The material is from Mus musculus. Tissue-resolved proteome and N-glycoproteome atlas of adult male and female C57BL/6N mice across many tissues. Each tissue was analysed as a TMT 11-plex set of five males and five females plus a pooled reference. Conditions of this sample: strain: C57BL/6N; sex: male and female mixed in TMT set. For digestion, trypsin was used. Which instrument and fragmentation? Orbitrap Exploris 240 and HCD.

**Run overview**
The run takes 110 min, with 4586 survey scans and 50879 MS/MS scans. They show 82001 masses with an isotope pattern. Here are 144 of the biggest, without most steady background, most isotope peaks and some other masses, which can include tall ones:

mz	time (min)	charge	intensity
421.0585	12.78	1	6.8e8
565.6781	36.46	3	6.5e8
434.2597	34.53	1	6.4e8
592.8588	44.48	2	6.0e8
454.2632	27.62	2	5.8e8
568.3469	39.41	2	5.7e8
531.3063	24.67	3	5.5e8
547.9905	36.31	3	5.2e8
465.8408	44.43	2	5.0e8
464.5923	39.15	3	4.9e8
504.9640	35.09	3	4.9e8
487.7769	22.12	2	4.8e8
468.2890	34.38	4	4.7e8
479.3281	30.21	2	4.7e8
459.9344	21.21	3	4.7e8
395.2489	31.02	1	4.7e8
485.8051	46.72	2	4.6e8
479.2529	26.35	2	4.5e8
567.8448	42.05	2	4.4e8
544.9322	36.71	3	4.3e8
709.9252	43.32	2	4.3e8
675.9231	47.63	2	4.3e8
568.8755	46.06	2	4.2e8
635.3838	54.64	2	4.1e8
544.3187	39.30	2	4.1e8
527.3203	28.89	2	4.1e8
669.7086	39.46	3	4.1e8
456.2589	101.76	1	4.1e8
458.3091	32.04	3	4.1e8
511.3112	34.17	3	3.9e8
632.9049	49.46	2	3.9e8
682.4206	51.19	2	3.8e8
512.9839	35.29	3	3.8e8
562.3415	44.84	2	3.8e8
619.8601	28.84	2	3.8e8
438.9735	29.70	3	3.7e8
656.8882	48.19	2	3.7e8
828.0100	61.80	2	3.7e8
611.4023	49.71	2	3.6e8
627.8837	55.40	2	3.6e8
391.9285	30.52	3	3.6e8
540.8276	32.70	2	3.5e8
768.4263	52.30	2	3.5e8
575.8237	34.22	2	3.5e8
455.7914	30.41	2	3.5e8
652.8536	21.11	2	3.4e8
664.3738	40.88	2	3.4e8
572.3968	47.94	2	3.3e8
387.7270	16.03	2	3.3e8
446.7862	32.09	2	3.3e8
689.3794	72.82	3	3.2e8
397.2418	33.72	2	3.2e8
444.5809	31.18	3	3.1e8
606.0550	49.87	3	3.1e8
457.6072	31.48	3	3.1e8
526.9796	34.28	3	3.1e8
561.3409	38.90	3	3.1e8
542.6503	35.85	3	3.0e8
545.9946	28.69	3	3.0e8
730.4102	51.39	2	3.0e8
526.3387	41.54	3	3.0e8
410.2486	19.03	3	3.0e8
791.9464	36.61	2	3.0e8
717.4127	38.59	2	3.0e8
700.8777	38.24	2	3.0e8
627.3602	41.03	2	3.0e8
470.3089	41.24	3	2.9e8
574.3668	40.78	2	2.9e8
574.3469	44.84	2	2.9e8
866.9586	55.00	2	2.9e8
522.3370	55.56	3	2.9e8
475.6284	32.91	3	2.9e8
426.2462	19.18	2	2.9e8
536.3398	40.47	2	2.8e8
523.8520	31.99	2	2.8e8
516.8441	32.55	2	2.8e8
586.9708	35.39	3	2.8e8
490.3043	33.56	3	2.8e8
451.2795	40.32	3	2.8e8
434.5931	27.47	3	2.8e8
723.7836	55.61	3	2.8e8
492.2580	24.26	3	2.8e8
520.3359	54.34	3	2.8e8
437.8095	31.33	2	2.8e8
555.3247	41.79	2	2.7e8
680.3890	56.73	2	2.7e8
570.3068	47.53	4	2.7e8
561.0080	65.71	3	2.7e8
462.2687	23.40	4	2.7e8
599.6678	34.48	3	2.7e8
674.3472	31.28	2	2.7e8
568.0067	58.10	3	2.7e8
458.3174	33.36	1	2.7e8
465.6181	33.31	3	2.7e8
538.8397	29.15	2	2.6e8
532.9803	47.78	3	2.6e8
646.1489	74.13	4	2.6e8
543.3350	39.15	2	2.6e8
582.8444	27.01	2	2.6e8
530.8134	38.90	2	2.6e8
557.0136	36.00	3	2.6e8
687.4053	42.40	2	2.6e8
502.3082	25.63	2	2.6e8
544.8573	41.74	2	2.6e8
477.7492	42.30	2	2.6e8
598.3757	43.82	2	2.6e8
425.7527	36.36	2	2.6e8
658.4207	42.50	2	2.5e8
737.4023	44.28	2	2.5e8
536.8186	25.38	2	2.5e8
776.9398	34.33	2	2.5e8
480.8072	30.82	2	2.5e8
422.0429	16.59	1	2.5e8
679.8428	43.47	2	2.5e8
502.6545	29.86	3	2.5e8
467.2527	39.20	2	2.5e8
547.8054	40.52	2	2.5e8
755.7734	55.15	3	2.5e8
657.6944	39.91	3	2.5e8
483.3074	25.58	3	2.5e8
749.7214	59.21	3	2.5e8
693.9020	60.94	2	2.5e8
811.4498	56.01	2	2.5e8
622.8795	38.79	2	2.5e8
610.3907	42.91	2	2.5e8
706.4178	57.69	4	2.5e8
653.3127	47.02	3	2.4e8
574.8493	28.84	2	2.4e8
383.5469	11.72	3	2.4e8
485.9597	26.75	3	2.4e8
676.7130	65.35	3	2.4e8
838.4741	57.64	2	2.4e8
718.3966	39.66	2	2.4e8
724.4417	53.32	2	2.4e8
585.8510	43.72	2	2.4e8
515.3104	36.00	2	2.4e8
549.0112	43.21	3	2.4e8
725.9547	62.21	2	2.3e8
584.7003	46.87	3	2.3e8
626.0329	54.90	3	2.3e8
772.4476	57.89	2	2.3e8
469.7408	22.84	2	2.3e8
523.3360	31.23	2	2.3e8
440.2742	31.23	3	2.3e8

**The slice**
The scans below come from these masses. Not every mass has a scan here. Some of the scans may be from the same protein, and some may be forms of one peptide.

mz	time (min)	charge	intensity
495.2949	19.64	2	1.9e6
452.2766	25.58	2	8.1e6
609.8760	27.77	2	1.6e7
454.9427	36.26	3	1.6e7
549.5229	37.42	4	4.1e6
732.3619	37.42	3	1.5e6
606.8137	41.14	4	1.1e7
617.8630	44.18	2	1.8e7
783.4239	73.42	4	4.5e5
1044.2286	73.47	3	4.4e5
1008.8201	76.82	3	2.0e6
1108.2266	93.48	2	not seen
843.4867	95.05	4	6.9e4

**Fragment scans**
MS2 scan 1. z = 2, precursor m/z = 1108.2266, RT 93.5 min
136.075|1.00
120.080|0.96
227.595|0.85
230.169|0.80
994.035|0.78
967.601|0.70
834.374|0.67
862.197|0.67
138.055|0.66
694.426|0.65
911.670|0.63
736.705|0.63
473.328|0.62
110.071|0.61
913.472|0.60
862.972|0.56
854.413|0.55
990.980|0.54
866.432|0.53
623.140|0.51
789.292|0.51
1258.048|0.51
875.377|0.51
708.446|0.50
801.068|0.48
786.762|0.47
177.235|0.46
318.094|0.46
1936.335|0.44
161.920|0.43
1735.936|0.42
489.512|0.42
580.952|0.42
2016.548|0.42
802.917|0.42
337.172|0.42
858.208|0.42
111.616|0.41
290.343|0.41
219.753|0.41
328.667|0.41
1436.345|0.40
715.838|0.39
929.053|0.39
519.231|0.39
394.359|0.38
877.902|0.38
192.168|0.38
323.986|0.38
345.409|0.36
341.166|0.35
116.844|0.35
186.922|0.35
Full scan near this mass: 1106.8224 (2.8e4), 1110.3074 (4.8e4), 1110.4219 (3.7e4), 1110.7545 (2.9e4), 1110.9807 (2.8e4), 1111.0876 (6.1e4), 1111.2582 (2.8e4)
Putative peptide: not identified

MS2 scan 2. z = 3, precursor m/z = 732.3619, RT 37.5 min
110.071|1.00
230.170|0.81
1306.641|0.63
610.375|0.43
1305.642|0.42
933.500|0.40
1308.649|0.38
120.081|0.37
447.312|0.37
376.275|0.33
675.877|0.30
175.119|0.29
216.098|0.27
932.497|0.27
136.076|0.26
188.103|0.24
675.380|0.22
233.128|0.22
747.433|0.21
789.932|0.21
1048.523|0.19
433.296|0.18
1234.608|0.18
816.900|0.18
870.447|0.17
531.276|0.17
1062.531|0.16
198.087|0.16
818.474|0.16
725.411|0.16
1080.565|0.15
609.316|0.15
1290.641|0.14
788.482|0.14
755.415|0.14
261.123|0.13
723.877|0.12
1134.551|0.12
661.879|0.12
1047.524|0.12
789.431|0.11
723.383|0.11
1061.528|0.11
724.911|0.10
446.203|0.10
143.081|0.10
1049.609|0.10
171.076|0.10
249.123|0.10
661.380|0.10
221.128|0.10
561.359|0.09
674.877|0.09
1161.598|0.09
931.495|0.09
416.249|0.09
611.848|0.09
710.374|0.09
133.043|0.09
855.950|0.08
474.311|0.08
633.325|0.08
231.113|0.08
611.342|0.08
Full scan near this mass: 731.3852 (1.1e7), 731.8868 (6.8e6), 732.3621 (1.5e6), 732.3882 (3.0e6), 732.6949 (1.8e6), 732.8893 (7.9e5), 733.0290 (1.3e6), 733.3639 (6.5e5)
Putative peptide: NTFTVAQSEHFDAHYAK(tmt) (99%)
Protein: Sulfotransferase (Sult1a1, E9QNL5)
Fragment annotation:
376.275 → y1
447.312 → y2
610.375 → y3
747.433 → y4
818.474 → y5
933.500 → y6
1080.565 → y7
609.316 → y8 2+
816.900 → y12 2+
216.098 → b2
198.087 → b2-H2O
446.203 → b4-H2O
188.103 → a2
110.071 → Imm-H
120.081 → Imm-F
136.076 → Imm-Y
230.170 → cleaved tag

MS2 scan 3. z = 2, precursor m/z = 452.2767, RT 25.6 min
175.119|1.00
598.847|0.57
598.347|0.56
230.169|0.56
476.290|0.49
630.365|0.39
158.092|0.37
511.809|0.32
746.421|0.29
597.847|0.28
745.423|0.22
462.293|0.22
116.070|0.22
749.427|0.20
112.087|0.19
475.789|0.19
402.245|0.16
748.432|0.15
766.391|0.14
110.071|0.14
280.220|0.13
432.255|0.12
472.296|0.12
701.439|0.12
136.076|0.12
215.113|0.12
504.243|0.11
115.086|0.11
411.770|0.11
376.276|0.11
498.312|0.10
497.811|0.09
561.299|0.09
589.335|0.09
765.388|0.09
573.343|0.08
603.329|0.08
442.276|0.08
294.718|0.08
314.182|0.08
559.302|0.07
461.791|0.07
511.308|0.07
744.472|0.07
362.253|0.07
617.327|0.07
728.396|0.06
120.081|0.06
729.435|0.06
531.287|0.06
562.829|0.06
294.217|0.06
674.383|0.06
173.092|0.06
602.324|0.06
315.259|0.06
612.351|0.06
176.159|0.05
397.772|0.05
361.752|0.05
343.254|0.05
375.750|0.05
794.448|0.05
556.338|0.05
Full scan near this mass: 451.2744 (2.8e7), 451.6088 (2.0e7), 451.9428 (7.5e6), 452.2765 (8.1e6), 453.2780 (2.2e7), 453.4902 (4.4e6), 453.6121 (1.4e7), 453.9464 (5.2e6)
Putative peptide: none found

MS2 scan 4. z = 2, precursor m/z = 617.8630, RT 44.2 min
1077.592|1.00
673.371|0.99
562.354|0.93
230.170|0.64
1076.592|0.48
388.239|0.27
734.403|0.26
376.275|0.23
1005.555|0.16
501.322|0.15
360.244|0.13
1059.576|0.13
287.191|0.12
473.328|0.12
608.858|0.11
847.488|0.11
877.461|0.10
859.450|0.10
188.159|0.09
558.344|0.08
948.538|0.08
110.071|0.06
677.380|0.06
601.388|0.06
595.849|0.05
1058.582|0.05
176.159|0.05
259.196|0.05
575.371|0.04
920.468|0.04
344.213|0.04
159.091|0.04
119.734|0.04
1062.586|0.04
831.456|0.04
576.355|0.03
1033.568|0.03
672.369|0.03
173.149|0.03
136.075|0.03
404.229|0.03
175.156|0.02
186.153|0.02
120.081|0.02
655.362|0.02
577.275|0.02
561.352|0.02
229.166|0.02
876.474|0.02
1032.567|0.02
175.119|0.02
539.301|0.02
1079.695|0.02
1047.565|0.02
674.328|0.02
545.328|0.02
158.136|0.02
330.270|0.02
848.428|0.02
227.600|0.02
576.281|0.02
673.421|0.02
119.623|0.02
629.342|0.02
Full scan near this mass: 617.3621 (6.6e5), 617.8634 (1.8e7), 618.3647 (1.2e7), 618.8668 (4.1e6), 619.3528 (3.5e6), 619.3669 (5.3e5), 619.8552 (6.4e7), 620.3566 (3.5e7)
Putative peptide: (tmt)-GTIGDWK(tmt) (99%)
Protein: Sulfotransferase (Sult1a1, E9QNL5) (or a close relative)
Fragment annotation:
376.275 → y1
562.354 → y2
677.380 → y3
734.403 → y4
847.488 → y5
948.538 → y6
287.191 → b1
388.239 → b2
501.322 → b3
558.344 → b4
673.371 → b5
859.450 → b6
545.328 → y2-NH3
655.362 → b5-H2O
259.196 → a1
360.244 → a2
473.328 → a3
831.456 → a6
608.858 → parent-H2O 2+
159.091 → Imm-W
230.170 → cleaved tag

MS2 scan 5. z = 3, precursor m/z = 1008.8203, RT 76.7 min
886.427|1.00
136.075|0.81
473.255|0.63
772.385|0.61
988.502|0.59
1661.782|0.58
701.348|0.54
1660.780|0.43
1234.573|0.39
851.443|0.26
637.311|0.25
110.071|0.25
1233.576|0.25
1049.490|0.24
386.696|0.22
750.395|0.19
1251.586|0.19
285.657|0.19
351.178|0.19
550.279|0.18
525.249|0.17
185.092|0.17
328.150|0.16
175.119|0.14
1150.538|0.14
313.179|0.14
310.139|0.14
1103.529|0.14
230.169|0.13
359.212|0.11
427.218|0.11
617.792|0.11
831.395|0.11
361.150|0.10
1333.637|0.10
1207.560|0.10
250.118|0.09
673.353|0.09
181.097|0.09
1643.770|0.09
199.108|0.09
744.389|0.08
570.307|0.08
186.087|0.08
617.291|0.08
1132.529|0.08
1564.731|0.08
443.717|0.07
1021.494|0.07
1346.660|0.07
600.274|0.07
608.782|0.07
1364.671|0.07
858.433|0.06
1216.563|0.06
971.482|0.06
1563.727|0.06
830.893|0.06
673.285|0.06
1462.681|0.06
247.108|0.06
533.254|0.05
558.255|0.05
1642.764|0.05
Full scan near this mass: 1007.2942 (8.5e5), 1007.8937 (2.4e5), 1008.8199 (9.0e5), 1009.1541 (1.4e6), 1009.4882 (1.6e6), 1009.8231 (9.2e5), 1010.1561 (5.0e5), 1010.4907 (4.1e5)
Putative peptide: (tmt)-ENPMANYTTIPTEVMDHTISPFMR (99%)
Protein: Sulfotransferase (Sult1a1, E9QNL5)
Fragment annotation:
175.119 → y1
550.279 → y4
637.311 → y5
750.395 → y6
851.443 → y7
988.502 → y8
1103.529 → y9
1234.573 → y10
617.792 → y10 2+
1333.637 → y11
1462.681 → y12
1563.727 → y13
1660.780 → y14
830.893 → y14 2+
359.212 → b1
473.255 → b2
570.307 → b3
701.348 → b4
772.385 → b5
886.427 → b6
1049.490 → b7
1150.538 → b8
1251.586 → b9
1364.671 → b10
533.254 → y4-NH3
971.482 → y8-NH3
1216.563 → y10-H2O
608.782 → y10-H2O 2+
1642.764 → y14-H2O
1132.529 → b8-H2O
1233.576 → b9-H2O
1346.660 → b10-H2O
673.353 → a4
744.389 → a5
858.433 → a6
1021.494 → a7
181.097 → internal-PT-H2O
185.092 → internal-SP
186.087 → internal-AN
199.108 → internal-PT
310.139 → internal-PTE-H2O
328.150 → internal-PTE
427.218 → internal-PTEV
558.255 → internal-PTEVM
673.285 → internal-PTEVMD
110.071 → Imm-H
136.075 → Imm-Y
230.169 → cleaved tag
831.395 → y14 2+ iso1
1564.731 → y13 iso1
1643.770 → y14-H2O iso1
1661.782 → y14 iso1

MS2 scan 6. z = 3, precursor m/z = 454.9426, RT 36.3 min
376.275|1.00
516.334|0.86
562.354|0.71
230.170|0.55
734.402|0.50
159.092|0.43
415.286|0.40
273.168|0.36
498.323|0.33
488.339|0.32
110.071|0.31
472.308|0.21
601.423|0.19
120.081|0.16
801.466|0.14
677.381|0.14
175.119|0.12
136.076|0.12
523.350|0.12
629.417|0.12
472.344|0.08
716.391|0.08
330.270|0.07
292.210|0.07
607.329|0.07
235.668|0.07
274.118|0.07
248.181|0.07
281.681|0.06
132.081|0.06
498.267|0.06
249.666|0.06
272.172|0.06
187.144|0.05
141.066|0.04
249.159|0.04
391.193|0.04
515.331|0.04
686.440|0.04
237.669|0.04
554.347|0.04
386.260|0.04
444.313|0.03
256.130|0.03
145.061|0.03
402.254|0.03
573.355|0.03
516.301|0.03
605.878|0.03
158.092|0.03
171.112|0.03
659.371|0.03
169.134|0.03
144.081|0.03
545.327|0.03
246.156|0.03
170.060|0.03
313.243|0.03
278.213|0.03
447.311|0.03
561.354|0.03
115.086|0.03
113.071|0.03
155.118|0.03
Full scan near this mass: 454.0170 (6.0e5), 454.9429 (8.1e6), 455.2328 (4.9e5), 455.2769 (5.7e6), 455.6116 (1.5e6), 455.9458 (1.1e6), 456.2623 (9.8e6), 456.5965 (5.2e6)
Relative to scan 4, the neutral mass is about 128.09 Da heavier. The peaks in common include that scan's y1, y2, y3 and y4. Shifted by that mass: that scan's b1 to 415.286 (b2 here), b2 to 516.334 (b3 here), b3 to 629.417 (b4 here), b4 to 686.440 (b5 here), b5 to 801.466 (b6 here).
Putative peptide: K(tmt)GTIGDWK(tmt) (90%)
Protein: Sulfotransferase (Sult1a1, E9QNL5) (or a close relative)
Fragment annotation:
376.275 → y1
562.354 → y2
281.681 → y2 2+
677.381 → y3
734.402 → y4
415.286 → b2
516.334 → b3
629.417 → b4
686.440 → b5
801.466 → b6
545.327 → y2-NH3
273.168 → y2-NH3 2+
659.371 → y3-H2O
716.391 → y4-H2O
498.323 → b3-H2O
249.666 → b3-H2O 2+
330.270 → a1
488.339 → a3
601.423 → a4
171.112 → internal-IG
159.092 → Imm-W
230.170 → cleaved tag

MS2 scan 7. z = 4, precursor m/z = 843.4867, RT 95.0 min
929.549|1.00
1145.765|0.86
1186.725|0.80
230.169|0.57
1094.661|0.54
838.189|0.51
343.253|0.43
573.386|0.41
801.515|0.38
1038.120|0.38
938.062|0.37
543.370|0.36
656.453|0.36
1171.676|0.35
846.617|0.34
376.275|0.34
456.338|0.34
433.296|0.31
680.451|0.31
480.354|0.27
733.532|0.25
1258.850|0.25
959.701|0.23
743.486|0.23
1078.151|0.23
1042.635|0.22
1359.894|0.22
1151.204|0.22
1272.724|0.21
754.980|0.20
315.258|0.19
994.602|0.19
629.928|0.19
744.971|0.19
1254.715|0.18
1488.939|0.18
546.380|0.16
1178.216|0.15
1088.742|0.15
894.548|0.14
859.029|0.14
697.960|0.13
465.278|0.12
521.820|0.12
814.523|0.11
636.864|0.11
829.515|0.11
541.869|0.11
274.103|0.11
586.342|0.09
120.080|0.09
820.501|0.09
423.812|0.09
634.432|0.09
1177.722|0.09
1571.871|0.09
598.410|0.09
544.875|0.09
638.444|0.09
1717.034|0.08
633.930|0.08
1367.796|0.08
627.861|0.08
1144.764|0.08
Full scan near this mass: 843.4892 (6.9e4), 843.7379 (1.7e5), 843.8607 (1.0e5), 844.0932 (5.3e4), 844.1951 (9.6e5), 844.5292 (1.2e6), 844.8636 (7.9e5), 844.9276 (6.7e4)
Putative peptide: (tmt)-K(tmt)LPLTALAQNMQEASAQLEESLLGK(tmt) (85%)
Protein: Rho GTPase-activating protein 17 (Arhgap17, Q3UIA2)
Fragment annotation:
376.275 → y1
433.296 → y2
546.380 → y3
541.869 → b6 2+
598.410 → b7 2+
633.930 → b8 2+
697.960 → b9 2+
754.980 → b10 2+
820.501 → b11 2+
230.169 → cleaved tag
634.432 → b8 2+ iso1
Apparently also in the isolation window: (tmt)-ILSISADIETIGEILK(tmt)K(tmt) [z=3] - b2 456.338, b3 543.370, b4 656.453, y2 733.532, b5 743.486, b6 814.523, y3 846.617, b7 929.549, y4 959.701, b8 1042.635, y5 1088.742, y6 1145.765, b9 1171.676, y7 1258.850, b10 1272.724, y8 1359.894, y9 1488.939, b13 1571.871

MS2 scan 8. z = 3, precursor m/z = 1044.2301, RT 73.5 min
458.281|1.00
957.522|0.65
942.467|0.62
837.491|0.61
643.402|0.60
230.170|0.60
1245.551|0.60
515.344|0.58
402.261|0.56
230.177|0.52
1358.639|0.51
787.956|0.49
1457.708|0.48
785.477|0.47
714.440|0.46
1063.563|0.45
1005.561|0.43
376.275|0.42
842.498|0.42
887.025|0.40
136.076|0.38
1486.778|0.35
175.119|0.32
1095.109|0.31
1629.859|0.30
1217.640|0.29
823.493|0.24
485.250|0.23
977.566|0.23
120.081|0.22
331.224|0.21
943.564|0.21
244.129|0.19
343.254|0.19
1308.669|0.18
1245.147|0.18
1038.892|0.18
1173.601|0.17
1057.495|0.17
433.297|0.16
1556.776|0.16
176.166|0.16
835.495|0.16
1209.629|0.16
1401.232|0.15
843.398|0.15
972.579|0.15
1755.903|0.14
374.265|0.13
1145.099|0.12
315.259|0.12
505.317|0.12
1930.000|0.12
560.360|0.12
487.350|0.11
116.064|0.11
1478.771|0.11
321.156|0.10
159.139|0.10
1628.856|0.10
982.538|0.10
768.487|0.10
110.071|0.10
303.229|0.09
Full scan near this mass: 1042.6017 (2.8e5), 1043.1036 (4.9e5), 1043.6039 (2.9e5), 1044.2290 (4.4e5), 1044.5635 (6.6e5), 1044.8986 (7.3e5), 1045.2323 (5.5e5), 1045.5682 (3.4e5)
Putative peptide: (tmt)-TAIQAAGYPDK(tmt)VVIGMDVAASEFYR (99%)
Protein: Beta-enolase (Eno3, P21550)
Fragment annotation:
175.119 → y1
485.250 → y3
843.398 → y7
942.467 → y8
1057.495 → y9
1245.551 → y11
1358.639 → y12
1457.708 → y13
1556.776 → y14
957.522 → y15 2+
1063.563 → y17 2+
1145.099 → y18 2+
1173.601 → y19 2+
1308.669 → y22 2+
331.224 → b1
402.261 → b2
515.344 → b3
643.402 → b4
714.440 → b5
785.477 → b6
842.498 → b7
1005.561 → b8
1217.640 → b10
787.956 → b11 2+
837.491 → b12 2+
887.025 → b13 2+
943.564 → b14 2+
1095.109 → b17 2+
1478.771 → b24 2+
321.156 → y2-NH3
303.229 → a1
374.265 → a2
487.350 → a3
977.566 → a8
768.487 → internal-PDK(tmt)VV
120.081 → Imm-F
136.076 → Imm-Y
230.170 → cleaved tag

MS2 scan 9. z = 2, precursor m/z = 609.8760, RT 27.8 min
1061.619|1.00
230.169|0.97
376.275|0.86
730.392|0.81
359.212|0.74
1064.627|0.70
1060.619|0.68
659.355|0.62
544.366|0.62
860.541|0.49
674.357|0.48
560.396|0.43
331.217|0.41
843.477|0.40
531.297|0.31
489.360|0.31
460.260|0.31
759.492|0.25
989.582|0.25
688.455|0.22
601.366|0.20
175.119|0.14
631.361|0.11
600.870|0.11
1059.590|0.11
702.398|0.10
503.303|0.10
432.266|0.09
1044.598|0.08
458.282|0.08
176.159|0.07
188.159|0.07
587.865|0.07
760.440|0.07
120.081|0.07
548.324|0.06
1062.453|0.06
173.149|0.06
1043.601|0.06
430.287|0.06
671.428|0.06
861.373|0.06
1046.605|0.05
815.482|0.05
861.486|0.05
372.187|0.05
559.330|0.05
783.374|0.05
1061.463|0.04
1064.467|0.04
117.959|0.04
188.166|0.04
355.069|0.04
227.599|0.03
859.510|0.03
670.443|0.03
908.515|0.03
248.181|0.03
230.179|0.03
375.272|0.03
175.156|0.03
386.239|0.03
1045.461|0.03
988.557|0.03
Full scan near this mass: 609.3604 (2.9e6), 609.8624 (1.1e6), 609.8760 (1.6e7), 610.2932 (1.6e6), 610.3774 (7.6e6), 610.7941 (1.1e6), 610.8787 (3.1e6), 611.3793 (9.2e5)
Putative peptide: (tmt)-ETAQALK(tmt) (50%); (tmt)-ETAQAIK(tmt) (50%)
The sequence fits with Ile and with Leu.
Protein: Talin-2 (Tln2, Q71LX4) (or a close relative)
Fragment annotation (best match):
376.275 → y1
489.360 → y2
560.396 → y3
688.455 → y4
759.492 → y5
860.541 → y6
359.212 → b1
460.260 → b2
531.297 → b3
659.355 → b4
730.392 → b5
843.477 → b6
670.443 → y4-H2O
671.428 → y4-NH3
331.217 → a1
432.266 → a2
503.303 → a3
631.361 → a4
702.398 → a5
815.482 → a6
600.870 → parent-H2O 2+
601.366 → parent-NH3 2+
372.187 → internal-TAQA
230.169 → cleaved tag

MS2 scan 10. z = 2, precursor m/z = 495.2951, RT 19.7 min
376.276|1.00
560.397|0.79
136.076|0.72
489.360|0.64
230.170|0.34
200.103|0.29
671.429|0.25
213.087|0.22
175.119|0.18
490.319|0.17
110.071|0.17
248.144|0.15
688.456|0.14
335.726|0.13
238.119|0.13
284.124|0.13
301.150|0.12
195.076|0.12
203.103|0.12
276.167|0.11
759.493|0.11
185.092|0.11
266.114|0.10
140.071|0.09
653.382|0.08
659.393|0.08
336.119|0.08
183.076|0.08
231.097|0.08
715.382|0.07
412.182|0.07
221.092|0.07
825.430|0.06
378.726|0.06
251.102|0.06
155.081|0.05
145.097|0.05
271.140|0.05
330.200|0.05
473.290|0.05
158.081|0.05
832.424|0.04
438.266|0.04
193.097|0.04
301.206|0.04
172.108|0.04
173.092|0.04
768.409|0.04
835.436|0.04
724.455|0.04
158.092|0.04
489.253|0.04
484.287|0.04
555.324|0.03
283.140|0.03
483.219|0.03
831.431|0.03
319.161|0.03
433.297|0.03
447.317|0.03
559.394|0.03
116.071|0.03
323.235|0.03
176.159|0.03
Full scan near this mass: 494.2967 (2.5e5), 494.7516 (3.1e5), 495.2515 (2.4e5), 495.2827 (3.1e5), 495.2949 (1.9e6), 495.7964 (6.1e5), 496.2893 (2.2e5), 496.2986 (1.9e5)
Putative peptide: ETAQALK(tmt) (50%); ETAQAIK(tmt) (50%)
The sequence fits with Ile and with Leu.
Protein: Talin-2 (Tln2, Q71LX4) (or a close relative)
Fragment annotation (best match):
376.276 → y1
489.360 → y2
560.397 → y3
688.456 → y4
759.493 → y5
231.097 → b2
671.429 → y4-NH3
213.087 → b2-H2O
284.124 → b3-H2O
412.182 → b4-H2O
483.219 → b5-H2O
203.103 → a2
145.097 → internal-TA-CO
155.081 → internal-TA-H2O
172.108 → internal-AQ-CO
173.092 → internal-TA
200.103 → internal-AQ
271.140 → internal-AQA
283.140 → internal-TAQ-H2O
301.150 → internal-TAQ
230.170 → cleaved tag

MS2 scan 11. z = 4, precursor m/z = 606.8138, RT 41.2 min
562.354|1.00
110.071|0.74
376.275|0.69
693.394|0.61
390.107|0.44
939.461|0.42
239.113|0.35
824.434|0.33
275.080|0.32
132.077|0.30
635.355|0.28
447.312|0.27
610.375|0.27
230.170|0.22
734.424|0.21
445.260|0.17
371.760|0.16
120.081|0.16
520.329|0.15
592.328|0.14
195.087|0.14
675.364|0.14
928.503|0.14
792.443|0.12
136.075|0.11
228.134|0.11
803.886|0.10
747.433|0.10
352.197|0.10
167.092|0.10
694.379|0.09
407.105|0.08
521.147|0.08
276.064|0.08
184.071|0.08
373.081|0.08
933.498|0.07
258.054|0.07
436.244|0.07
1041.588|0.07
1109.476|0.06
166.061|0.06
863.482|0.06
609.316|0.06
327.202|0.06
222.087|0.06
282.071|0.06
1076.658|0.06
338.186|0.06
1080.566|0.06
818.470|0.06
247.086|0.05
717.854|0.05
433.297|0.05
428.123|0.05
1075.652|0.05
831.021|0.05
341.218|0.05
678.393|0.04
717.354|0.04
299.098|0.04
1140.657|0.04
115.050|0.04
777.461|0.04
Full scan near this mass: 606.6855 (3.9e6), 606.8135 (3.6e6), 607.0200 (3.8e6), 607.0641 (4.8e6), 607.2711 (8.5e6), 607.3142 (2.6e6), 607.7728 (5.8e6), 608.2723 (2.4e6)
Against scan 2, the neutral mass is about 229.16 Da heavier. Recurring here: scan 2's y1, y2, y3, y4, y5, y6, y7 and y8 2+. Moved by the same mass: that scan's b2 to 445.260.
Putative peptide: (tmt)-NTFTVAQSEHFDAHYAK(tmt) (99%)
Protein: Sulfotransferase (Sult1a1, E9QNL5)
Fragment annotation:
376.275 → y1
447.312 → y2
610.375 → y3
747.433 → y4
818.470 → y5
933.498 → y6
1080.566 → y7
609.316 → y8 2+
717.354 → y10 2+
445.260 → b2
592.328 → b3
792.443 → b5
863.482 → b6
803.886 → b12 2+
675.364 → b4-H2O
110.071 → Imm-H
120.081 → Imm-F
136.075 → Imm-Y
230.170 → cleaved tag
717.854 → y10 2+ iso1

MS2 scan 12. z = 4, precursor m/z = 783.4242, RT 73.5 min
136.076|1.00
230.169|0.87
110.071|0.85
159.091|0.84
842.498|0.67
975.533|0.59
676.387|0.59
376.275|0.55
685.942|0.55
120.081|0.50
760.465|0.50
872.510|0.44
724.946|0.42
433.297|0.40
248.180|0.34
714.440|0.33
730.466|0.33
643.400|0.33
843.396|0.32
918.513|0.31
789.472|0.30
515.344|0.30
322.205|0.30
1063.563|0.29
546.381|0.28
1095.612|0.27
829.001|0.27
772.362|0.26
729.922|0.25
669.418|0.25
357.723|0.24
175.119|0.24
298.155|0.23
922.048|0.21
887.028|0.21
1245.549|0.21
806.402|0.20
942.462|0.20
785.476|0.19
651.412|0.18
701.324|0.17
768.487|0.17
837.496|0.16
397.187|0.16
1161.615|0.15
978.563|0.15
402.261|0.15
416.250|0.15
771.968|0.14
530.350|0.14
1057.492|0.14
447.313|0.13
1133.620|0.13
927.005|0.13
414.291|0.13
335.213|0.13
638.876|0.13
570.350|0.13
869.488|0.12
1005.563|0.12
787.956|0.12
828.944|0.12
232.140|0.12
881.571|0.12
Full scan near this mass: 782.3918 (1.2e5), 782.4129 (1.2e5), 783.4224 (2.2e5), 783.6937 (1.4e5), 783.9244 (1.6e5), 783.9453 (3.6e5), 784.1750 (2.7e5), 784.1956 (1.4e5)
Same neutral mass as scan 8, at another charge and at about the same time. Recurring here: that scan's b12 2+, b13 2+, y1, y7, y8, y9, y11 and y17 2+.
Putative peptide: (tmt)-TAIQAAGYPDK(tmt)VVIGMDVAASEFYR (99%)
Protein: Beta-enolase (Eno3, P21550)
Fragment annotation:
175.119 → y1
701.324 → y5
772.362 → y6
843.396 → y7
942.462 → y8
1057.492 → y9
1245.549 → y11
1063.563 → y17 2+
806.402 → y20 3+
402.261 → b2
515.344 → b3
643.400 → b4
714.440 → b5
785.476 → b6
842.498 → b7
1005.563 → b8
787.956 → b11 2+
837.496 → b12 2+
887.028 → b13 2+
570.350 → internal-PDK(tmt)
669.418 → internal-PDK(tmt)V
768.487 → internal-PDK(tmt)VV
881.571 → internal-PDK(tmt)VVI
120.081 → Imm-F
136.076 → Imm-Y
230.169 → cleaved tag

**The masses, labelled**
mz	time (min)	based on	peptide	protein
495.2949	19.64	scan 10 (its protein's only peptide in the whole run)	ETAQALK(tmt) (I or L uncertain)	Tln2 (or a close relative) (rests on one peptide)
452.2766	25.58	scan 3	unknown	-
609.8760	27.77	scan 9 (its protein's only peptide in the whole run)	(tmt)-ETAQALK(tmt) (I or L uncertain)	Tln2 (or a close relative) (rests on one peptide)
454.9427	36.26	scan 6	K(tmt)GTIGDWK(tmt)	Sult1a1 (or a close relative)
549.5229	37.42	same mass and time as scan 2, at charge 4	NTFTVAQSEHFDAHYAK(tmt)	Sult1a1
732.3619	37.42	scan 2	NTFTVAQSEHFDAHYAK(tmt)	Sult1a1
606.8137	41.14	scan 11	(tmt)-NTFTVAQSEHFDAHYAK(tmt)	Sult1a1
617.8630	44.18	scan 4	(tmt)-GTIGDWK(tmt)	Sult1a1 (or a close relative)
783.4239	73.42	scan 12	(tmt)-TAIQAAGYPDK(tmt)VVIGMDVAASEFYR	Eno3
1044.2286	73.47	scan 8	(tmt)-TAIQAAGYPDK(tmt)VVIGMDVAASEFYR	Eno3
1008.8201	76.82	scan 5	(tmt)-ENPMANYTTIPTEVMDHTISPFMR	Sult1a1
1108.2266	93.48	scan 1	unknown	-
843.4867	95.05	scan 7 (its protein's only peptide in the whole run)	(tmt)-K(tmt)LPLTALAQNMQEASAQLEESLLGK(tmt)	Arhgap17 (rests on one peptide)

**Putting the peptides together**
- Scans 2, 4, 5, 6 and 11: 4 peptides of Sulfotransferase (Sult1a1, E9QNL5). These scans cover residues 237-285 of its 298 residues. 2 of the peptides could also come from a close relative.